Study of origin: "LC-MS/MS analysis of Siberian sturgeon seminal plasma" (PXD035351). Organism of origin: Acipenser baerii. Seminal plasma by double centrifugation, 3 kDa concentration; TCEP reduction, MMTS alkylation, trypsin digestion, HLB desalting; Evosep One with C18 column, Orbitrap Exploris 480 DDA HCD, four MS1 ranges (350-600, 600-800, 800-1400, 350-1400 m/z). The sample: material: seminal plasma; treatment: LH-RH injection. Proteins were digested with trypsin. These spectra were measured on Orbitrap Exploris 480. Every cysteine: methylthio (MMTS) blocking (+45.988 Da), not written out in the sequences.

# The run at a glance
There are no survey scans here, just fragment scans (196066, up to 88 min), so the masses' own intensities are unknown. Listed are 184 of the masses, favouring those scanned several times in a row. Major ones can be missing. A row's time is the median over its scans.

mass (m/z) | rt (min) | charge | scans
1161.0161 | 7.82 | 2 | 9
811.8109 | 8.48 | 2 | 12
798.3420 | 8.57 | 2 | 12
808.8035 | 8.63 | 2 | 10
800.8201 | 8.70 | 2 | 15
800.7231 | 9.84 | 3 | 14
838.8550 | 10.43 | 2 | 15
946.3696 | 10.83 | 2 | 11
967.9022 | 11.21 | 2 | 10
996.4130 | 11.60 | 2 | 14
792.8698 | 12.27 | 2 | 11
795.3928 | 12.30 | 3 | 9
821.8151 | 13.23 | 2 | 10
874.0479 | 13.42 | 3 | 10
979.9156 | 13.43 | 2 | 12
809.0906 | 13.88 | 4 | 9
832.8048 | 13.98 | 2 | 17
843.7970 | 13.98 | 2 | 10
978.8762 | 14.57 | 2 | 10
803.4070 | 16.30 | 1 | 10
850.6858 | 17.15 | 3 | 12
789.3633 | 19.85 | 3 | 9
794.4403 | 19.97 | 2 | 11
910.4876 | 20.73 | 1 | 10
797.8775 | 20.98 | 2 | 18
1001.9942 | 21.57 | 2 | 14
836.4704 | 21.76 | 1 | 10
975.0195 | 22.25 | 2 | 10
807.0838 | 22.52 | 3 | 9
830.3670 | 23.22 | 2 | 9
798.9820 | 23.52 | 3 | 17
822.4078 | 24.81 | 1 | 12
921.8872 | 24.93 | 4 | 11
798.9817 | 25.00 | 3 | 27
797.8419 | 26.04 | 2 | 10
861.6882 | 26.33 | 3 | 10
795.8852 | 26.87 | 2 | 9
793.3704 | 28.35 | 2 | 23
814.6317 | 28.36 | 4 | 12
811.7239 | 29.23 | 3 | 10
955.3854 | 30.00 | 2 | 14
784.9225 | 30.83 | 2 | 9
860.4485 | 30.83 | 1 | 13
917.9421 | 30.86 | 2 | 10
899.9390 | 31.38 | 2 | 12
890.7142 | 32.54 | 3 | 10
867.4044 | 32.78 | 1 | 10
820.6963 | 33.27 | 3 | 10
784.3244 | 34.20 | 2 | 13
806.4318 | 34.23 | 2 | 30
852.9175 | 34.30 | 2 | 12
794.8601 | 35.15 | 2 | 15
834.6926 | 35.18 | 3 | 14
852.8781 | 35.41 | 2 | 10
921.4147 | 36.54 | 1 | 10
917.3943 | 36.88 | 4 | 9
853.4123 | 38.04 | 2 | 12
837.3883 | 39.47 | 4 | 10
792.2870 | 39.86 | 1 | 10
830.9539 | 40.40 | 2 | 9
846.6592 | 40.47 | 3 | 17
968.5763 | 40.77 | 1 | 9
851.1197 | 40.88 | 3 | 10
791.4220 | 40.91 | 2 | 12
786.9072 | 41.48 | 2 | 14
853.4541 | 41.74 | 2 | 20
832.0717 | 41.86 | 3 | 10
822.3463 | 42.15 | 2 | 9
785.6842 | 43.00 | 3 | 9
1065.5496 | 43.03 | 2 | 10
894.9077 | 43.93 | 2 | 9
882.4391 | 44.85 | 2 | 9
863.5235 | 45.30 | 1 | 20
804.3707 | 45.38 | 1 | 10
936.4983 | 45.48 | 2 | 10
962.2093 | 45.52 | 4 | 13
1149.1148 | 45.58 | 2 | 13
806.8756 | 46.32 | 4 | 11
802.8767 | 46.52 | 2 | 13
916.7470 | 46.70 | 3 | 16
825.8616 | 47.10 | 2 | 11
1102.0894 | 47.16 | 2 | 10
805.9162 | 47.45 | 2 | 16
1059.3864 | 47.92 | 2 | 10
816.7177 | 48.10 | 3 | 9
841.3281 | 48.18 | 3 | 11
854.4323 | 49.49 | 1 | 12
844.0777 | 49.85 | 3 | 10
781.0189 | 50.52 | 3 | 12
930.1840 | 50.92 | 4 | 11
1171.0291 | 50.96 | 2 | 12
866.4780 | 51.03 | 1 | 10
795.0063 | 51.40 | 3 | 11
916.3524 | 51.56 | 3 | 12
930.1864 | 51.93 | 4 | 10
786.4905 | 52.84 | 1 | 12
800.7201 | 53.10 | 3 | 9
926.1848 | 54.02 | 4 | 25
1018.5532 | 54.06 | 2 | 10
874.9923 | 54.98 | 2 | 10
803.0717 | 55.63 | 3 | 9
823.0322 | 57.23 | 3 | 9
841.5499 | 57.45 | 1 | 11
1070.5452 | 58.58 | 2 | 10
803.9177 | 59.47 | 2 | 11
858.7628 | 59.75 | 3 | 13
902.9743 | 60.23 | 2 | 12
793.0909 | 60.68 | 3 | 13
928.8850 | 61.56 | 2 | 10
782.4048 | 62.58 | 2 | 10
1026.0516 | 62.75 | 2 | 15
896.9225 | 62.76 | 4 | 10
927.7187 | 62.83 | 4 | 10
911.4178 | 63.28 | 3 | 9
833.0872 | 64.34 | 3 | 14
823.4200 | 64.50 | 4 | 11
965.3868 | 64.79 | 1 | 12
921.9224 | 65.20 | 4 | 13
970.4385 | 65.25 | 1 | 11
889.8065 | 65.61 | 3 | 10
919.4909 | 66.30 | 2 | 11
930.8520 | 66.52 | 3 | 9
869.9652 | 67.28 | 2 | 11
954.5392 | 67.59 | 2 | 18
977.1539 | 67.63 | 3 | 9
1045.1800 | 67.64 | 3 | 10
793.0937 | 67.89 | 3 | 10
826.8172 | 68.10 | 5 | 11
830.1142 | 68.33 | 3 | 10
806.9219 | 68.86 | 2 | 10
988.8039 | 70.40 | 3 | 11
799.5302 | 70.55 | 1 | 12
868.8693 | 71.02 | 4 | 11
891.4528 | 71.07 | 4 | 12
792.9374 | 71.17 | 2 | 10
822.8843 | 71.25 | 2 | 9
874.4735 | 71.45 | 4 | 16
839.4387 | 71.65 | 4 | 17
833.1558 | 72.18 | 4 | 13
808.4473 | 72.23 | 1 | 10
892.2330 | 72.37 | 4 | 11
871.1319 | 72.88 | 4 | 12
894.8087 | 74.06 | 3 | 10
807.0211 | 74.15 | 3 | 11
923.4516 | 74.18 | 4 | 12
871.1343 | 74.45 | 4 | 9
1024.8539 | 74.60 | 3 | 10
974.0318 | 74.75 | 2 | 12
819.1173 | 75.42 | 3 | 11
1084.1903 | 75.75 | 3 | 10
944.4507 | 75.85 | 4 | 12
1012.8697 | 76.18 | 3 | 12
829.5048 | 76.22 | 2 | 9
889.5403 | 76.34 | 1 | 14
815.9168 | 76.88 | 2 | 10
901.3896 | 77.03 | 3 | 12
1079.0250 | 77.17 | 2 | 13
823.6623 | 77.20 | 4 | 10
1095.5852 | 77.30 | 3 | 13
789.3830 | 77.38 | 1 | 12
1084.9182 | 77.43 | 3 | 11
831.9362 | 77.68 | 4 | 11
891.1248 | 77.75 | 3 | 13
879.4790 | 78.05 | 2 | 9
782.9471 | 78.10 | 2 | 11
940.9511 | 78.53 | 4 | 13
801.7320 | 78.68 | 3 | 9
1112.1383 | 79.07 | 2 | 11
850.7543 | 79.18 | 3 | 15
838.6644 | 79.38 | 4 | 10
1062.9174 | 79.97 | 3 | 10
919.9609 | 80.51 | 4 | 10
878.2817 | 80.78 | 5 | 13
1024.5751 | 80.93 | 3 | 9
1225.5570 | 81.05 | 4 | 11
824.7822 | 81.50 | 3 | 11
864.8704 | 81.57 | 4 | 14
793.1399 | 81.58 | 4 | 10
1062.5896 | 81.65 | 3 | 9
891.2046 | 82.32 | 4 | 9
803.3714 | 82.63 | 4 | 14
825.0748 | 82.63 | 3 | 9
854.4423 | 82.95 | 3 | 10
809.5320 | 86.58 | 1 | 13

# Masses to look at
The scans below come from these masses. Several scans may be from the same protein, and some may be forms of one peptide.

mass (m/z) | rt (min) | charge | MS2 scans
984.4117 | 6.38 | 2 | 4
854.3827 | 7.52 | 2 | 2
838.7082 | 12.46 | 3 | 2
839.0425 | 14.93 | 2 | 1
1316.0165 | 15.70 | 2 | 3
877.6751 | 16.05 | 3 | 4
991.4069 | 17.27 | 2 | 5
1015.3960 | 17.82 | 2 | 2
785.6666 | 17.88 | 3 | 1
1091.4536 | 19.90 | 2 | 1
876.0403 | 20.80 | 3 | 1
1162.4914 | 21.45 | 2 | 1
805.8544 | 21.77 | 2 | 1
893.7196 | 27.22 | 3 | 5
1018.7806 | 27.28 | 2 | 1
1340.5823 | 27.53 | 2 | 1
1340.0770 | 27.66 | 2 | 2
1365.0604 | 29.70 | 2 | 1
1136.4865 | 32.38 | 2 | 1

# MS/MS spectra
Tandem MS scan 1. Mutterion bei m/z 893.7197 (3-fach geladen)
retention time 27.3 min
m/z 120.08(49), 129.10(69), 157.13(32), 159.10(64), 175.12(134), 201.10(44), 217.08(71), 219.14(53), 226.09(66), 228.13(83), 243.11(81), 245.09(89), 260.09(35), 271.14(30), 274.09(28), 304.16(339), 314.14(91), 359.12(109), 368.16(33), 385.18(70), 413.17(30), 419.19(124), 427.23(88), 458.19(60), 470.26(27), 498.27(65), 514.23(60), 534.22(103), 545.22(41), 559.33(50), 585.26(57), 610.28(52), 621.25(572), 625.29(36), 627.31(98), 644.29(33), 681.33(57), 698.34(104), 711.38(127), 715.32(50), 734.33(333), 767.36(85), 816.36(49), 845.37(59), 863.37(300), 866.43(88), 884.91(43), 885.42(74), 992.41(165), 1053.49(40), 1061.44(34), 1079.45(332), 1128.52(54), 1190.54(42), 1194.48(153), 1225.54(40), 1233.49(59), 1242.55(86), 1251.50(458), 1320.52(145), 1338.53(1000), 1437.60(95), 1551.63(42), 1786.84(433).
Best hit: INQAAEASVDENVSGDSEEISDDER, probability 99%
From: Uncharacterized protein (EOD39_14006, A0A662YM29, Acipenser ruthenus)
Marked peaks: 175.12 is y_1, 304.16 is y_2, 419.19 is y_3, 534.22 is y_4, 621.25 is y_5, 734.33 is y_6, 863.37 is y_7, 992.41 is y_8, 1079.45 is y_9, 1194.48 is y_10, 1251.50 is y_11, 1338.53 is y_12, 1437.60 is y_13, 1551.63 is y_14, 228.13 is b_2, 427.23 is b_4, 498.27 is b_5, 627.31 is b_6, 698.34 is b_7, 1128.52 is b_11, 1242.55 is b_12, 845.37 is y_7-H2O, 1061.44 is y_9-H2O, 1233.49 is y_11-H2O, 1320.52 is y_12-H2O, 610.28 is b_6-NH3, 681.33 is b_7-NH3, 767.36 is b_8-H2O, 866.43 is b_9-H2O, 1225.54 is b_12-NH3, 217.08 is int(SE), 243.11 is int(NQ), 260.09 is int(SGD), 359.12 is int(DEN), 385.18 is int(NQAA), 458.19 is int(VDEN)

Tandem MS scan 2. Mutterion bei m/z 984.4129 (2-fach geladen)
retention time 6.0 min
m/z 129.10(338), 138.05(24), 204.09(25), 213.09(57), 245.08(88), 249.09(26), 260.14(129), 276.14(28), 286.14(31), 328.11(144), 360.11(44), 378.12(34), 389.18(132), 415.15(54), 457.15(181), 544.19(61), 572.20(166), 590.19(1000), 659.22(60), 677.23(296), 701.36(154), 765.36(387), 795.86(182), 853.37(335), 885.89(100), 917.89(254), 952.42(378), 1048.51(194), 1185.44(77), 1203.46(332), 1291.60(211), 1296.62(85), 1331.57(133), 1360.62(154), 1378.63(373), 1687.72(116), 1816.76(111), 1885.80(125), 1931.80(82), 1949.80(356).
Best hit: MKETM[Oxidation]KPSVENSPDDED, probability 99%
From: Uncharacterized protein (EOD39_14006, A0A662YM29, Acipenser ruthenus)
Marked peaks: 378.12 is y_3, 590.19 is y_5, 677.23 is y_6, 1203.46 is y_11, 260.14 is b_2, 389.18 is b_3, 765.36 is b_6, 1048.51 is b_9, 1291.60 is b_11, 1378.63 is b_12, 795.86 is b_14++, 853.37 is b_15++, 917.89 is b_16++, 245.08 is y_2-H2O, 659.22 is y_6-H2O, 1185.44 is y_11-H2O, 701.36 is b_6-CH4SO, 1360.62 is b_12-H2O, 1687.72 is b_15-H2O, 1816.76 is b_16-H2O, 952.42 is precursor-CH4SO++, 249.09 is int(TM[Oxidation]), 276.14 is int(M[Oxidation]K), 415.15 is int(SPDD), 457.15 is int(PDDE)

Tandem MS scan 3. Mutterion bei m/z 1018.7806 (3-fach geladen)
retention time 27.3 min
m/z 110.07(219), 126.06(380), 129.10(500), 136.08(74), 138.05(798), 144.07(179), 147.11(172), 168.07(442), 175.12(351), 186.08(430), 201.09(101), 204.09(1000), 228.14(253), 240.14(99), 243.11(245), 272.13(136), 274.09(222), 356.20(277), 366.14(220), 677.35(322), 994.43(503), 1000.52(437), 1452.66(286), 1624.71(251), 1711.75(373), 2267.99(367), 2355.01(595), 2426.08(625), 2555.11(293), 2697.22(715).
Best hit: INQAAEASVDENVSGDSEEISDDERMNK at M+2, probability 85%; or anything else, probability 15%
From: Uncharacterized protein (EOD39_14006, A0A662YM29, Acipenser ruthenus)
Marked peaks: 147.11 is y_1, 677.35 is y_5, 994.43 is y_8, 1452.66 is y_12, 1624.71 is y_14, 1711.75 is y_15, 2267.99 is y_20, 2355.01 is y_21, 2426.08 is y_22, 2555.11 is y_23, 2697.22 is y_25, 228.14 is b_2, 356.20 is b_3, 272.13 is int(AAE)

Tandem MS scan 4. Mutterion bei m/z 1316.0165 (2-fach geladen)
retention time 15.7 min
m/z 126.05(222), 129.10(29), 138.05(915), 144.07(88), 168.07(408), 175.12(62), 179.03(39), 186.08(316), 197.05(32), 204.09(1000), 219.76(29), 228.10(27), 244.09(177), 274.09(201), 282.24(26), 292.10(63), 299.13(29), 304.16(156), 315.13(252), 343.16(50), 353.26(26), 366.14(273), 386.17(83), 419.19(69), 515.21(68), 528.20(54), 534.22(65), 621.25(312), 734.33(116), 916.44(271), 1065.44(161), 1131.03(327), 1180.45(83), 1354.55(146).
Best hit: DQAAEASVDENM[Oxidation]SSDSEDISDDER, probability 99%
From: a variant or close relative of Uncharacterized protein (EOD39_14006, A0A662YM29, Acipenser ruthenus)
Marked peaks: 175.12 is y_1, 304.16 is y_2, 419.19 is y_3, 534.22 is y_4, 621.25 is y_5, 734.33 is y_6, 1065.44 is y_9, 1180.45 is y_10, 1354.55 is y_12, 244.09 is b_2, 315.13 is b_3, 386.17 is b_4, 515.21 is b_5, 343.16 is int(AAEA)

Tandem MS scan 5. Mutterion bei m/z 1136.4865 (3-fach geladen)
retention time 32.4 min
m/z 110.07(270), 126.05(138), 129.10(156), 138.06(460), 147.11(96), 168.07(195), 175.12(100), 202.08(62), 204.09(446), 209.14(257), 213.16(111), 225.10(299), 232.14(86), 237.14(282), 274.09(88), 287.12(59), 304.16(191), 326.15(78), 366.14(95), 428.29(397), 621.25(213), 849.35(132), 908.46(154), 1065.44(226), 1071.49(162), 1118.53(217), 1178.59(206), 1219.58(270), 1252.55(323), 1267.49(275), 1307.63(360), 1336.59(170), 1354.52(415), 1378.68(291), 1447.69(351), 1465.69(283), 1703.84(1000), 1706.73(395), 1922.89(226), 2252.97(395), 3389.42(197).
Compared with scan 4, this peptide measures about 776.42 Da heavier. The peaks in common include that scan's y_1, y_2, y_5, y_9 and y_12.
Best hit: HVATDRIDQAAEASVDENMSSDSEDISDDER, probability 90%
From: a variant or close relative of Uncharacterized protein (EOD39_14006, A0A662YM29, Acipenser ruthenus)
Marked peaks: 175.12 is y_1, 304.16 is y_2, 621.25 is y_5, 849.35 is y_7, 1065.44 is y_9, 1267.49 is y_11, 1354.52 is y_12, 237.14 is b_2, 908.46 is b_8, 1178.59 is b_11, 1307.63 is b_12, 1378.68 is b_13, 1465.69 is b_14, 1922.89 is b_18, 1447.69 is b_14-H2O, 209.14 is a_2, 110.07 is imm. H

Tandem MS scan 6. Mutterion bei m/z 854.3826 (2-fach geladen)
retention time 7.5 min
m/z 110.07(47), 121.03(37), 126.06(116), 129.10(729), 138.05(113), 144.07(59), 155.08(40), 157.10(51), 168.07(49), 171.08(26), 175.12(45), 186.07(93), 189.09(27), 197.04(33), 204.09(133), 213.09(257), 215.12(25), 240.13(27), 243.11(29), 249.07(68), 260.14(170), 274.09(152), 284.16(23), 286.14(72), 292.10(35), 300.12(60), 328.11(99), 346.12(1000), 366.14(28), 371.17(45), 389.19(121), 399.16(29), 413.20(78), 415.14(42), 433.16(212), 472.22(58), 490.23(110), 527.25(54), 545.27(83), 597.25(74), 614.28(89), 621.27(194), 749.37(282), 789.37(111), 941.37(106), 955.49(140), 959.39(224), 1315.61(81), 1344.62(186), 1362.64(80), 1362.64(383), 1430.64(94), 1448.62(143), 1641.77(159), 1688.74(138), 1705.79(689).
Best hit: MKETMKPSVENSPDD, probability 99%
From: Uncharacterized protein (EOD39_14006, A0A662YM29, Acipenser ruthenus)
Marked peaks: 249.07 is y_2, 346.12 is y_3, 433.16 is y_4, 959.39 is y_9, 1448.62 is y_13, 260.14 is b_2, 389.19 is b_3, 490.23 is b_4, 621.27 is b_5, 749.37 is b_6, 1362.64 is b_12, 328.11 is y_3-H2O, 415.14 is y_4-H2O, 941.37 is y_9-H2O, 1430.64 is y_13-H2O, 243.11 is b_2-NH3, 371.17 is b_3-H2O, 472.22 is b_4-H2O, 1344.62 is b_12-H2O, 213.09 is int(PD), 300.12 is int(SPD), 413.20 is int(PSVE), 527.25 is int(PSVEN), 614.28 is int(PSVENS)

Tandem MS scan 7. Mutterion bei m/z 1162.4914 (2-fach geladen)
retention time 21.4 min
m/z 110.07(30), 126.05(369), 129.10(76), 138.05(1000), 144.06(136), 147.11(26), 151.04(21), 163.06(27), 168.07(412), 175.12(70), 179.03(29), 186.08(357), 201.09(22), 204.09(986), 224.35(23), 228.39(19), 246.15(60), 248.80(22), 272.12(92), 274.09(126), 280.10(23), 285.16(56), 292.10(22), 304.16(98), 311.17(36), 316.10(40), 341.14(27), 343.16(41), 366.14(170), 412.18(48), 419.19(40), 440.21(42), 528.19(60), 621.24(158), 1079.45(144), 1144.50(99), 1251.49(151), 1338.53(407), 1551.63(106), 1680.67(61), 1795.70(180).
Compared with scan 1, the neutral mass is about 355.17 Da lighter. Shared peaks include scan 1's y_1, y_2, y_3, y_5, y_9, y_11, y_12 and y_14.
Best hit: AAEASVDENVSGDSEEISDDER, probability 99%
From: Uncharacterized protein (EOD39_14006, A0A662YM29, Acipenser ruthenus)
Marked peaks: 175.12 is y_1, 304.16 is y_2, 419.19 is y_3, 621.24 is y_5, 1079.45 is y_9, 1251.49 is y_11, 1338.53 is y_12, 1551.63 is y_14, 1680.67 is y_15, 1795.70 is y_16, 272.12 is b_3, 343.16 is b_4, 412.18 is b_5-H2O

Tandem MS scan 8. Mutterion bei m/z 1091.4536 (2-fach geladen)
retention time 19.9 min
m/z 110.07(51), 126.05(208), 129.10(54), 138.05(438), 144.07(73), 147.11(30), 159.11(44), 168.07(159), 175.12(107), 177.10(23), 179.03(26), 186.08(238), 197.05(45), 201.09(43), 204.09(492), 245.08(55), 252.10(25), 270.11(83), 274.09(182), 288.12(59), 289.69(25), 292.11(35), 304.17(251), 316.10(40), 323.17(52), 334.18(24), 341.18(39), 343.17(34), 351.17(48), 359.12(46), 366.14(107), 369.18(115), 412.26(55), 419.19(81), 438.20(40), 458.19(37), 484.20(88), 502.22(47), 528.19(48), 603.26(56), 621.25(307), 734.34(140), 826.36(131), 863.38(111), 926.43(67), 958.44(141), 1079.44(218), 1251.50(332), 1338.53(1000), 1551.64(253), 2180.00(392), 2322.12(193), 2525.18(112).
Relative to scan 7, this peptide measures about 142.08 Da lighter. Recurring here: that scan's y_1, y_2, y_3, y_5, y_9, y_11, y_12 and y_14. Shifted by that mass: scan 7's b_4 to 201.09 (b_2 here).
Best hit: EASVDENVSGDSEEISDDER, probability 99%
From: Uncharacterized protein (EOD39_14006, A0A662YM29, Acipenser ruthenus)
Marked peaks: 175.12 is y_1, 304.17 is y_2, 419.19 is y_3, 621.25 is y_5, 734.34 is y_6, 863.38 is y_7, 1079.44 is y_9, 1251.50 is y_11, 1338.53 is y_12, 1551.64 is y_14, 201.09 is b_2, 288.12 is b_3, 502.22 is b_5, 270.11 is b_3-H2O, 369.18 is b_4-H2O, 484.20 is b_5-H2O, 826.36 is b_8-H2O, 245.08 is int(DE), 359.12 is int(DEN), 458.19 is int(VDEN)

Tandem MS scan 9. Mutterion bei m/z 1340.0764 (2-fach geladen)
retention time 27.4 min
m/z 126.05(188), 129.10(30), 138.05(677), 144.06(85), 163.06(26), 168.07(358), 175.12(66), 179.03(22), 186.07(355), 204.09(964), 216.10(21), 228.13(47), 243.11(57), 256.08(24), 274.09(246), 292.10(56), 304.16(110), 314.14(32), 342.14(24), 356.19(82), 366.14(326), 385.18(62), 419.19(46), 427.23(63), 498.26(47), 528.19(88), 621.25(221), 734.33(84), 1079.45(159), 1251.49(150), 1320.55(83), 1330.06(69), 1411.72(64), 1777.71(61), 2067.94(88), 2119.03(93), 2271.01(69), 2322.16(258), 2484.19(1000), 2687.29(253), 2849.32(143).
Same neutral mass as scan 1, in a different charge state and at about the same time. Recurring here: scan 1's b_5, y_1, y_2, y_3, y_5, y_6, y_9 and y_11.
Best hit: INQAAEASVDENVSGDSEEISDDER, probability 90%
From: Uncharacterized protein (EOD39_14006, A0A662YM29, Acipenser ruthenus)
Marked peaks: 175.12 is y_1, 304.16 is y_2, 419.19 is y_3, 621.25 is y_5, 734.33 is y_6, 1079.45 is y_9, 1251.49 is y_11, 228.13 is b_2, 356.19 is b_3, 427.23 is b_4, 498.26 is b_5, 1777.71 is y_16-H2O

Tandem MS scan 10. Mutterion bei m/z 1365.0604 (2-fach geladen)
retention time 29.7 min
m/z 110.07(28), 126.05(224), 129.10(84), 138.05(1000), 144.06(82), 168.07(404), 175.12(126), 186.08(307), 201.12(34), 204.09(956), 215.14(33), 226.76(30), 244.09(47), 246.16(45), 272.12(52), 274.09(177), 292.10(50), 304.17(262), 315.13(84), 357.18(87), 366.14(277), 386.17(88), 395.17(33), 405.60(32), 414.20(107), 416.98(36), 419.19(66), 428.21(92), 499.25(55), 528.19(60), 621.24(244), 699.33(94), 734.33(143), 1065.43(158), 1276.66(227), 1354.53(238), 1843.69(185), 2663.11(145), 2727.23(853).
Best hit: IDQAAEASVDENMSSDSEDISDDER at M+1, probability 99%
From: a variant or close relative of Uncharacterized protein (EOD39_14006, A0A662YM29, Acipenser ruthenus)
Marked peaks: 175.12 is y_1, 304.17 is y_2, 419.19 is y_3, 621.24 is y_5, 734.33 is y_6, 1065.43 is y_9, 1354.53 is y_12, 1843.69 is y_16, 357.18 is b_3, 428.21 is b_4, 499.25 is b_5, 699.33 is b_7, 201.12 is a_2, 272.12 is int(AAE), 386.17 is int(DQAA)

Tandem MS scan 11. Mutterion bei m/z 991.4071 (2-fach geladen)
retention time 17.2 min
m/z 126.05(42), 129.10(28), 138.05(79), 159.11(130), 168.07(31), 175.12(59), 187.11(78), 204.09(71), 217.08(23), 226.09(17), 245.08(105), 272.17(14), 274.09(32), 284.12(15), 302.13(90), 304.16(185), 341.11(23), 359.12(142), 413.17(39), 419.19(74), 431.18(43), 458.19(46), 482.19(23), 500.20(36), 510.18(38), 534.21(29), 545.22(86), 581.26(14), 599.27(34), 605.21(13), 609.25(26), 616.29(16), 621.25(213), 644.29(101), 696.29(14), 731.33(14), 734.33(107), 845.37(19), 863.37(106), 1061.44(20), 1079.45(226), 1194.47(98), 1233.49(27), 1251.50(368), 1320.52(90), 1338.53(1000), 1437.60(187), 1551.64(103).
Against scan 8, this peptide measures about 200.09 Da lighter. Recurring here: that scan's y_3, y_5, y_6, y_7, y_9, y_11, y_12 and y_14.
Best hit: SVDENVSGDSEEISDDER, probability 99%
From: Uncharacterized protein (EOD39_14006, A0A662YM29, Acipenser ruthenus)
Marked peaks: 175.12 is y_1, 304.16 is y_2, 419.19 is y_3, 534.21 is y_4, 621.25 is y_5, 734.33 is y_6, 863.37 is y_7, 1079.45 is y_9, 1194.47 is y_10, 1251.50 is y_11, 1338.53 is y_12, 1437.60 is y_13, 1551.64 is y_14, 187.11 is b_2, 302.13 is b_3, 431.18 is b_4, 545.22 is b_5, 644.29 is b_6, 731.33 is b_7, 845.37 is y_7-H2O, 1061.44 is y_9-H2O, 1233.49 is y_11-H2O, 1320.52 is y_12-H2O, 284.12 is b_3-H2O, 413.17 is b_4-H2O, 159.11 is a_2, 616.29 is a_6, 217.08 is int(SE), 245.08 is int(DE), 341.11 is int(DEN-H2O), 359.12 is int(DEN), 458.19 is int(VDEN)

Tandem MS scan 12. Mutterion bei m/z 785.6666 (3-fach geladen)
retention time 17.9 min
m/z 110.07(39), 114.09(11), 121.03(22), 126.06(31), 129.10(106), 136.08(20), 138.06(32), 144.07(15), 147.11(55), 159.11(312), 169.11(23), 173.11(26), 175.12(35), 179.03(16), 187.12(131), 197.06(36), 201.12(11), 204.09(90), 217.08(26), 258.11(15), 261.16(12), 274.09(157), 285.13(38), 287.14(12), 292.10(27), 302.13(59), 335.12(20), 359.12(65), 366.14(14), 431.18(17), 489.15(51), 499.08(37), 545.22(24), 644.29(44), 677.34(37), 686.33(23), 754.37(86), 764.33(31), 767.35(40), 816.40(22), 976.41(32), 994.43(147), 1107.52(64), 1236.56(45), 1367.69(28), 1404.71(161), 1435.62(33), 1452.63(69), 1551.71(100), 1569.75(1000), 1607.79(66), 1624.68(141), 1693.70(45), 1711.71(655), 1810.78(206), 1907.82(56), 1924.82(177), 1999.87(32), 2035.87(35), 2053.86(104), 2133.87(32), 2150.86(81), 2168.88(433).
Compared with scan 11, this peptide measures about 373.18 Da heavier. The peaks in common include scan 11's b_3, b_4, b_5 and b_6. Shifted by that mass: that scan's y_2 to 677.34 (y_5 here), y_5 to 994.43 (y_8 here), y_6 to 1107.52 (y_9 here), y_7 to 1236.56 (y_10 here), y_9 to 1452.63 (y_12 here).
Best hit: SVDENVSGDSEEISDDERMNK, probability 99%
From: Uncharacterized protein (EOD39_14006, A0A662YM29, Acipenser ruthenus)
Marked peaks: 147.11 is y_1, 261.16 is y_2, 677.34 is y_5, 994.43 is y_8, 1107.52 is y_9, 1236.56 is y_10, 1452.63 is y_12, 1624.68 is y_14, 1711.71 is y_15, 1810.78 is y_16, 1924.82 is y_17, 2053.86 is y_18, 2168.88 is y_19, 302.13 is b_3, 431.18 is b_4, 545.22 is b_5, 644.29 is b_6, 129.10 is y_1-H2O, 976.41 is y_8-H2O, 1435.62 is y_12-NH3, 1693.70 is y_15-H2O, 1907.82 is y_17-NH3, 2035.87 is y_18-H2O, 2150.86 is y_19-H2O, 159.11 is a_2, 201.12 is int(IS), 217.08 is int(SE), 359.12 is int(DEN)

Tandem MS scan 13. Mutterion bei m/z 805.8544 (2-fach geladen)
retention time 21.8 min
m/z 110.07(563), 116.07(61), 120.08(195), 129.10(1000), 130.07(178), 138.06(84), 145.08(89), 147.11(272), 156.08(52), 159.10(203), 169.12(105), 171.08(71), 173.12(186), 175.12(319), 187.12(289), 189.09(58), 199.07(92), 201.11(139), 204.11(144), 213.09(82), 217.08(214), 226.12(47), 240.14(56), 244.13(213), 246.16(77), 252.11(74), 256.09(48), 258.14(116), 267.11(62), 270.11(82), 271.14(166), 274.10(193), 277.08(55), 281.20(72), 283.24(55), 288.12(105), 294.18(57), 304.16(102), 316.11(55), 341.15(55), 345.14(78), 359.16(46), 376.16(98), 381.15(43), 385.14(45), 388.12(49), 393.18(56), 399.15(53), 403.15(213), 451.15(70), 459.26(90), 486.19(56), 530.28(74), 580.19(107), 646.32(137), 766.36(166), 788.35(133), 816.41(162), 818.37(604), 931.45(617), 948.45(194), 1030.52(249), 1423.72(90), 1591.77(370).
Best hit: SSEM[Oxidation]EVIGDVNEER at M+1, probability 95%
From: a variant or close relative of Uncharacterized protein (EOD39_14006, A0A662YM29, Acipenser ruthenus)
Marked peaks: 175.12 is y_1, 304.16 is y_2, 646.32 is y_5, 818.37 is y_7, 931.45 is y_8, 1030.52 is y_9, 451.15 is b_4, 580.19 is b_5, 376.16 is int(M[Oxidation]EV)

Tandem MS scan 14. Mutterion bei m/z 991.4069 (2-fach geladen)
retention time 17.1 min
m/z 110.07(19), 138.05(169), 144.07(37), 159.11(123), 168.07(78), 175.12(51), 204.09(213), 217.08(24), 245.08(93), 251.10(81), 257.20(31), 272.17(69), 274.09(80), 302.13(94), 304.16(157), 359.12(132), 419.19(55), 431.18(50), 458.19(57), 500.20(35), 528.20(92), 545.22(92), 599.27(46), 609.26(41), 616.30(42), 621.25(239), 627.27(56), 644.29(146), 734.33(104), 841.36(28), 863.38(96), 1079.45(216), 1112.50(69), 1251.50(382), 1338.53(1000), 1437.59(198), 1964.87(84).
Same precursor as scan 11 and at about the same time. Shared peaks include that scan's y_3, y_5, y_6, y_7, y_9, y_11, y_12 and y_13.
Best hit: SVDENVSGDSEEISDDER, probability 99%
From: Uncharacterized protein (EOD39_14006, A0A662YM29, Acipenser ruthenus)
Marked peaks: 175.12 is y_1, 304.16 is y_2, 419.19 is y_3, 621.25 is y_5, 734.33 is y_6, 863.38 is y_7, 1079.45 is y_9, 1251.50 is y_11, 1338.53 is y_12, 1437.59 is y_13, 302.13 is b_3, 431.18 is b_4, 545.22 is b_5, 644.29 is b_6, 528.20 is b_5-NH3, 627.27 is b_6-NH3, 159.11 is a_2, 616.30 is a_6, 217.08 is int(SE), 245.08 is int(DE), 359.12 is int(DEN), 458.19 is int(VDEN)

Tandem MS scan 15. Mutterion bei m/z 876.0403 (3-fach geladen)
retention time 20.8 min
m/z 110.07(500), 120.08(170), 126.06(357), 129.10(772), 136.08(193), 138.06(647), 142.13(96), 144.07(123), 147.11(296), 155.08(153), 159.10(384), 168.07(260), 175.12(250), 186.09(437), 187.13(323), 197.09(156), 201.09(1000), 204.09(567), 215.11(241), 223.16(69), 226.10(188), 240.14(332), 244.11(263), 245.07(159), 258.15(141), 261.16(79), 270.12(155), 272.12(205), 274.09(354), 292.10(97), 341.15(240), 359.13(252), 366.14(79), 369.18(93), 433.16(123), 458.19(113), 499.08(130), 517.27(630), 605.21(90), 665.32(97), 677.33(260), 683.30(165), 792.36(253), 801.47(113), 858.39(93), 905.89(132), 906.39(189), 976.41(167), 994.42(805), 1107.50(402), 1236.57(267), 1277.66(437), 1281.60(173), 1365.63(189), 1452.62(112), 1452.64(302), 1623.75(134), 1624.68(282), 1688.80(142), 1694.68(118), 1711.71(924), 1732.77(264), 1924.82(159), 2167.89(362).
Against scan 12, the neutral mass is about 271.12 Da heavier. Shared peaks include that scan's y_5, y_8, y_9, y_10, y_12, y_14, y_15 and y_17.
Best hit: AEASVDENVSGDSEEISDDERMNK, probability 99%
From: Uncharacterized protein (EOD39_14006, A0A662YM29, Acipenser ruthenus)
Marked peaks: 261.16 is y_2, 677.33 is y_5, 792.36 is y_6, 994.42 is y_8, 1107.50 is y_9, 1236.57 is y_10, 683.30 is y_11++, 1452.62 is y_12, 1624.68 is y_14, 1711.71 is y_15, 905.89 is y_16++, 1924.82 is y_17, 201.09 is b_2, 272.12 is b_3, 976.41 is y_8-H2O, 1694.68 is y_15-NH3, 341.15 is b_4-H2O, 258.15 is int(ASV), 458.19 is int(VDEN), 906.39 is y_16++ isotope

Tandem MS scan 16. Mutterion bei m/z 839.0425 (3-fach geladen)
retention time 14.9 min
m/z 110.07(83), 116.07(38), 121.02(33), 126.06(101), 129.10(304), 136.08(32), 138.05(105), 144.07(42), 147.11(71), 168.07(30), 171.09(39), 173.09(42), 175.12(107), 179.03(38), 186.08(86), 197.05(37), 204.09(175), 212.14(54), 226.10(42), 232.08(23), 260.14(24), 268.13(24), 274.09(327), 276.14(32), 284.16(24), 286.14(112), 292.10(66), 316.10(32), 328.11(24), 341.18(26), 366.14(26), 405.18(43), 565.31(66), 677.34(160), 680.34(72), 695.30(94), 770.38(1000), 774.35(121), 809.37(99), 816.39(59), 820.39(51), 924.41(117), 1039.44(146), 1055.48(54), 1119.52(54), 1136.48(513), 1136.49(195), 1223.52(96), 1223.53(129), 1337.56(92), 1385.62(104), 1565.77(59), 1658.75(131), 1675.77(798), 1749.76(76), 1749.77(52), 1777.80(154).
Best hit: M[Oxidation]KETMKPSVENSPDDEDNLYR at M+1, probability 95%
From: Uncharacterized protein (EOD39_14006, A0A662YM29, Acipenser ruthenus)
Marked peaks: 175.12 is y_1, 565.31 is y_4, 680.34 is y_5, 809.37 is y_6, 924.41 is y_7, 1039.44 is y_8, 1136.48 is y_9, 1223.52 is y_10, 1337.56 is y_11, 1749.76 is y_15, 1055.48 is y_18++, 405.18 is b_3, 774.35 is y_13-H2O++, 341.18 is b_3-CH4SO, 284.16 is int(PSV), 328.11 is int(PDD), 136.08 is imm. Y

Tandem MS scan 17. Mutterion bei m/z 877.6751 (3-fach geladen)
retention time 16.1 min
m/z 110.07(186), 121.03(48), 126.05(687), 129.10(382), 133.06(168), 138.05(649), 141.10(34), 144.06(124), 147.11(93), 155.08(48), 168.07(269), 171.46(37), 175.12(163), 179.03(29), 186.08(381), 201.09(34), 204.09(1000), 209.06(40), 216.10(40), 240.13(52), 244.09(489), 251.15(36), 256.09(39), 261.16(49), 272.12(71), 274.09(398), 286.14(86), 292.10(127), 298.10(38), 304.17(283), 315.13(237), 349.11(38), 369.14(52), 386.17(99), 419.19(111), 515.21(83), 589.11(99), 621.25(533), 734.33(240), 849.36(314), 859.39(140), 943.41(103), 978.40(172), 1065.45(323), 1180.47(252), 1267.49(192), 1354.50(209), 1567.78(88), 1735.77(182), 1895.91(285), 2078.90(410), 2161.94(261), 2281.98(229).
The same neutral mass as scan 4, at another charge and at about the same time. Shared peaks include that scan's b_5, y_1, y_2, y_3, y_5, y_6, y_9 and y_10.
Best hit: DQAAEASVDENM[Oxidation]SSDSEDISDDER, probability 99%
From: a variant or close relative of Uncharacterized protein (EOD39_14006, A0A662YM29, Acipenser ruthenus)
Marked peaks: 175.12 is y_1, 304.17 is y_2, 419.19 is y_3, 621.25 is y_5, 734.33 is y_6, 849.36 is y_7, 978.40 is y_8, 1065.45 is y_9, 1180.47 is y_10, 1267.49 is y_11, 244.09 is b_2, 315.13 is b_3, 386.17 is b_4, 515.21 is b_5, 298.10 is b_3-NH3, 369.14 is b_4-NH3, 216.10 is a_2, 272.12 is int(AAE)

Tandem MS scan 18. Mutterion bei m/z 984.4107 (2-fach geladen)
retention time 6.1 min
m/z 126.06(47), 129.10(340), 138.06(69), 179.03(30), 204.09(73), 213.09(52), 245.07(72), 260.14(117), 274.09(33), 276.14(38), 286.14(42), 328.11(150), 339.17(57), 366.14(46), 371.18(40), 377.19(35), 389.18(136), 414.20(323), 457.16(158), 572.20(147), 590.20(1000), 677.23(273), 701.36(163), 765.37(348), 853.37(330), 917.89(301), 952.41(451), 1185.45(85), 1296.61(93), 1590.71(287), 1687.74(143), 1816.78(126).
The same precursor as scan 2 and at about the same time. Shared peaks include scan 2's b_2, b_3, b_6, b_15++, b_16++, y_5 and y_6.
Best hit: MKETM[Oxidation]KPSVENSPDDED, probability 99%
From: Uncharacterized protein (EOD39_14006, A0A662YM29, Acipenser ruthenus)
Marked peaks: 590.20 is y_5, 677.23 is y_6, 260.14 is b_2, 389.18 is b_3, 765.37 is b_6, 1590.71 is b_14, 853.37 is b_15++, 917.89 is b_16++, 1185.45 is y_11-H2O, 371.18 is b_3-H2O, 701.36 is b_6-CH4SO, 1687.74 is b_15-H2O, 1816.78 is b_16-H2O, 952.41 is precursor-CH4SO++, 213.09 is int(PD), 276.14 is int(M[Oxidation]K), 328.11 is int(PDD), 377.19 is int(TM[Oxidation]K), 457.16 is int(PDDE)

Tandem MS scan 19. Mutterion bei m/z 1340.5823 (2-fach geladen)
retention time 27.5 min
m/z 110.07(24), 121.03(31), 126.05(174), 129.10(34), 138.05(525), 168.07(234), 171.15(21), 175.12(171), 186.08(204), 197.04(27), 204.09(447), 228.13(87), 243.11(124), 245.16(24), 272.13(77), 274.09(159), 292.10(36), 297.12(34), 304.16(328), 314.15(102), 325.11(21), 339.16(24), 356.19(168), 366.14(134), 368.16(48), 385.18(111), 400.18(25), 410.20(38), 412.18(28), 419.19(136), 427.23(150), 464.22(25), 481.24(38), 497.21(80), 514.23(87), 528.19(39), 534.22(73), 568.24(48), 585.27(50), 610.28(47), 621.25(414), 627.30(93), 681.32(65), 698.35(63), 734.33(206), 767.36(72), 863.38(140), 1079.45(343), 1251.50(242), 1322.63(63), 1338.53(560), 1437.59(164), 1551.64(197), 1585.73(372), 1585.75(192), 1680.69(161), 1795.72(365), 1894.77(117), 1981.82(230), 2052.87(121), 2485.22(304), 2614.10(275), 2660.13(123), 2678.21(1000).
Best hit: INQAAEASVDENVSGDSEEISDDER at M+1, probability 99%
From: Uncharacterized protein (EOD39_14006, A0A662YM29, Acipenser ruthenus)
Marked peaks: 175.12 is y_1, 304.16 is y_2, 419.19 is y_3, 534.22 is y_4, 621.25 is y_5, 734.33 is y_6, 863.38 is y_7, 1079.45 is y_9, 1251.50 is y_11, 1338.53 is y_12, 1437.59 is y_13, 1551.64 is y_14, 1680.69 is y_15, 1795.72 is y_16, 1894.77 is y_17, 1981.82 is y_18, 2052.87 is y_19, 228.13 is b_2, 356.19 is b_3, 427.23 is b_4, 627.30 is b_6, 698.35 is b_7, 339.16 is b_3-NH3, 410.20 is b_4-NH3, 481.24 is b_5-NH3, 610.28 is b_6-NH3, 681.32 is b_7-NH3, 767.36 is b_8-H2O, 243.11 is int(NQ), 314.15 is int(NQA), 385.18 is int(NQAA), 400.18 is int(QAAE)

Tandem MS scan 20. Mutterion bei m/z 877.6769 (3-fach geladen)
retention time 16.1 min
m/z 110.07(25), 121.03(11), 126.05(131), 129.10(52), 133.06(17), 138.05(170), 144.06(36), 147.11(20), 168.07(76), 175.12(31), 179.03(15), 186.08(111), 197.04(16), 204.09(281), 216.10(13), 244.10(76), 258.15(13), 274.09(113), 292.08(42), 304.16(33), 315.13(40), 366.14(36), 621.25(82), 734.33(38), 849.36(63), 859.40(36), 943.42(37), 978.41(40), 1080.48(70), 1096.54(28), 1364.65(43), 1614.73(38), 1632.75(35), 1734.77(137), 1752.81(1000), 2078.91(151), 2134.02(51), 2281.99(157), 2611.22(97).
Same precursor as scan 17 and at about the same time. Shared peaks include that scan's b_2, b_3, y_1, y_2, y_5, y_6, y_7 and y_8.
Best hit: DQAAEASVDENM[Oxidation]SSDSEDISDDER, probability 90%
From: a variant or close relative of Uncharacterized protein (EOD39_14006, A0A662YM29, Acipenser ruthenus)
Marked peaks: 175.12 is y_1, 304.16 is y_2, 621.25 is y_5, 734.33 is y_6, 849.36 is y_7, 978.41 is y_8, 244.10 is b_2, 315.13 is b_3, 216.10 is a_2

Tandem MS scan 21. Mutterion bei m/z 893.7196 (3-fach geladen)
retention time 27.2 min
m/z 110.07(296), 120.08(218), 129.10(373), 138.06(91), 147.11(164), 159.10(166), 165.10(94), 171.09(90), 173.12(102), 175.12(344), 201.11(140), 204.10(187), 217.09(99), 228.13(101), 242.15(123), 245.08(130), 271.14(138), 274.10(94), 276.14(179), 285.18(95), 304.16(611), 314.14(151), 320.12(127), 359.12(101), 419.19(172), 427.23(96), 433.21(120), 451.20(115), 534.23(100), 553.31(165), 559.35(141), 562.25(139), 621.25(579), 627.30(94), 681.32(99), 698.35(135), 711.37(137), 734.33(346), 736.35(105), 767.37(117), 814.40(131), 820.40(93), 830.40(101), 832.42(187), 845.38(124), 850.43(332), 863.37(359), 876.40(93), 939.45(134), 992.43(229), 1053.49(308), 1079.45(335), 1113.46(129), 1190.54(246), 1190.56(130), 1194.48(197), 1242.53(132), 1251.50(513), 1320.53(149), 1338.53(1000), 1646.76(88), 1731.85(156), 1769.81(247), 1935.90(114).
The same precursor as scan 1 and at about the same time. Recurring here: that scan's y_5, y_6, y_7, y_8, y_9, y_10, y_11 and y_12.
Best hit: INQAAEASVDENVSGDSEEISDDER, probability 99%
From: Uncharacterized protein (EOD39_14006, A0A662YM29, Acipenser ruthenus)
Marked peaks: 175.12 is y_1, 304.16 is y_2, 419.19 is y_3, 621.25 is y_5, 734.33 is y_6, 863.37 is y_7, 992.43 is y_8, 1079.45 is y_9, 1194.48 is y_10, 1251.50 is y_11, 1338.53 is y_12, 228.13 is b_2, 427.23 is b_4, 627.30 is b_6, 698.35 is b_7, 1320.53 is y_12-H2O, 681.32 is b_7-NH3, 767.37 is b_8-H2O, 359.12 is int(DEN)

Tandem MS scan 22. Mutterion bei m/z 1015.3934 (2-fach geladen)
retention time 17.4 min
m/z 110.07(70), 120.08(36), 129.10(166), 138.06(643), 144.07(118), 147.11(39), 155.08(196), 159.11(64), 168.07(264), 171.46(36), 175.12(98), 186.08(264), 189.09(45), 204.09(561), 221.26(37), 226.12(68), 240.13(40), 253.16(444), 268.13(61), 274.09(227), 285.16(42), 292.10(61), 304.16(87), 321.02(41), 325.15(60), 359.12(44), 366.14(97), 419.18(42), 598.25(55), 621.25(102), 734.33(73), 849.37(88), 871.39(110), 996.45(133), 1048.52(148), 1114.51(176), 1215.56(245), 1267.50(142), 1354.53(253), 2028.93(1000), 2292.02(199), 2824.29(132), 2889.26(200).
Relative to scan 5, this peptide measures about 1377.67 Da lighter. Recurring here: that scan's y_1, y_2, y_5, y_7, y_11 and y_12.
Best hit: SVDENMSSDSEDISDDER, probability 90%
From: a variant or close relative of Uncharacterized protein (EOD39_14006, A0A662YM29, Acipenser ruthenus)
Marked peaks: 175.12 is y_1, 304.16 is y_2, 419.18 is y_3, 621.25 is y_5, 734.33 is y_6, 849.37 is y_7, 1267.50 is y_11, 1354.53 is y_12, 159.11 is a_2

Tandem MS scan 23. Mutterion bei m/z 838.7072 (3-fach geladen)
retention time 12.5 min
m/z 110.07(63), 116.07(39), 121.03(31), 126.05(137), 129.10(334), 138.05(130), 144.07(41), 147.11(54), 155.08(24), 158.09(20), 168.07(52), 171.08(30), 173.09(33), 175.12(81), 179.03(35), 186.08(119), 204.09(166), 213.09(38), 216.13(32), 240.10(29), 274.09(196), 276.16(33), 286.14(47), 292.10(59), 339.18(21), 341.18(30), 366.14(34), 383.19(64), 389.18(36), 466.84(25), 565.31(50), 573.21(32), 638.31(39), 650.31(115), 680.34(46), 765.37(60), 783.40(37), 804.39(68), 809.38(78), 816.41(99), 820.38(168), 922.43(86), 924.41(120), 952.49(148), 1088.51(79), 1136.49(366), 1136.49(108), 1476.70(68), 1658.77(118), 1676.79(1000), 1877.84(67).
Against scan 2, this peptide measures about 546.29 Da heavier. The peaks in common include scan 2's b_3 and b_6. Shifted by that mass: that scan's y_3 to 924.41 (y_7 here), y_5 to 1136.49 (y_9 here).
Best hit: MKETM[Oxidation]KPSVENSPDDEDNLYR, probability 75%; or M[Oxidation]KETMKPSVENSPDDEDNLYR, probability 15%
From: Uncharacterized protein (EOD39_14006, A0A662YM29, Acipenser ruthenus)
Marked peaks (best match): 175.12 is y_1, 565.31 is y_4, 680.34 is y_5, 809.38 is y_6, 924.41 is y_7, 1136.49 is y_9, 1877.84 is y_16, 389.18 is b_3, 765.37 is b_6, 383.19 is b_6++, 158.09 is y_1-NH3

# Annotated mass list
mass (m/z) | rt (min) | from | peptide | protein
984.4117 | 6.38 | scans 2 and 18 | MKETM[Oxidation]KPSVENSPDDED | Uncharacterized protein (A0A662YM29)
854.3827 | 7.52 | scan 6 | MKETMKPSVENSPDD | Uncharacterized protein (A0A662YM29)
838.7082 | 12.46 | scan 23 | MKETM[Oxidation]KPSVENSPDDEDNLYR (site uncertain) | Uncharacterized protein (A0A662YM29)
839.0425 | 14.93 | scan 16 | M[Oxidation]KETMKPSVENSPDDEDNLYR at M+1 | Uncharacterized protein (A0A662YM29)
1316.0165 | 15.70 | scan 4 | DQAAEASVDENM[Oxidation]SSDSEDISDDER | a variant or close relative of Uncharacterized protein (A0A662YM29)
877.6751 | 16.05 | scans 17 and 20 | DQAAEASVDENM[Oxidation]SSDSEDISDDER | a variant or close relative of Uncharacterized protein (A0A662YM29)
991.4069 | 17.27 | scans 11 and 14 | SVDENVSGDSEEISDDER | Uncharacterized protein (A0A662YM29)
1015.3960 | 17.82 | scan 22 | SVDENMSSDSEDISDDER | a variant or close relative of Uncharacterized protein (A0A662YM29)
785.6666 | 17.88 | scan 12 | SVDENVSGDSEEISDDERMNK | Uncharacterized protein (A0A662YM29)
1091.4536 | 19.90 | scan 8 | EASVDENVSGDSEEISDDER | Uncharacterized protein (A0A662YM29)
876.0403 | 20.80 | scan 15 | AEASVDENVSGDSEEISDDERMNK | Uncharacterized protein (A0A662YM29)
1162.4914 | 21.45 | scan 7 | AAEASVDENVSGDSEEISDDER | Uncharacterized protein (A0A662YM29)
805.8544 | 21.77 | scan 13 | SSEM[Oxidation]EVIGDVNEER at M+1 | a variant or close relative of Uncharacterized protein (A0A662YM29)
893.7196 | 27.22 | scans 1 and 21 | INQAAEASVDENVSGDSEEISDDER | Uncharacterized protein (A0A662YM29)
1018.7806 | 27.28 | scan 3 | INQAAEASVDENVSGDSEEISDDERMNK at M+2 | Uncharacterized protein (A0A662YM29)
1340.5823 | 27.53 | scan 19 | INQAAEASVDENVSGDSEEISDDER at M+1 | Uncharacterized protein (A0A662YM29)
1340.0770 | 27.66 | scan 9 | INQAAEASVDENVSGDSEEISDDER | Uncharacterized protein (A0A662YM29)
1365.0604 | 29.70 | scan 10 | IDQAAEASVDENMSSDSEDISDDER at M+1 | a variant or close relative of Uncharacterized protein (A0A662YM29)
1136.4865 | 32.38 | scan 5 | HVATDRIDQAAEASVDENMSSDSEDISDDER | a variant or close relative of Uncharacterized protein (A0A662YM29)

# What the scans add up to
- Scans 1, 2, 3, 4, 5, 6, 7, 8, 9, 10, 11, 12, 13, 14, 15, 16, 17, 18, 19, 20, 21, 22 and 23: 15 peptides of Uncharacterized protein (EOD39_14006, A0A662YM29, Acipenser ruthenus) or of its close relatives.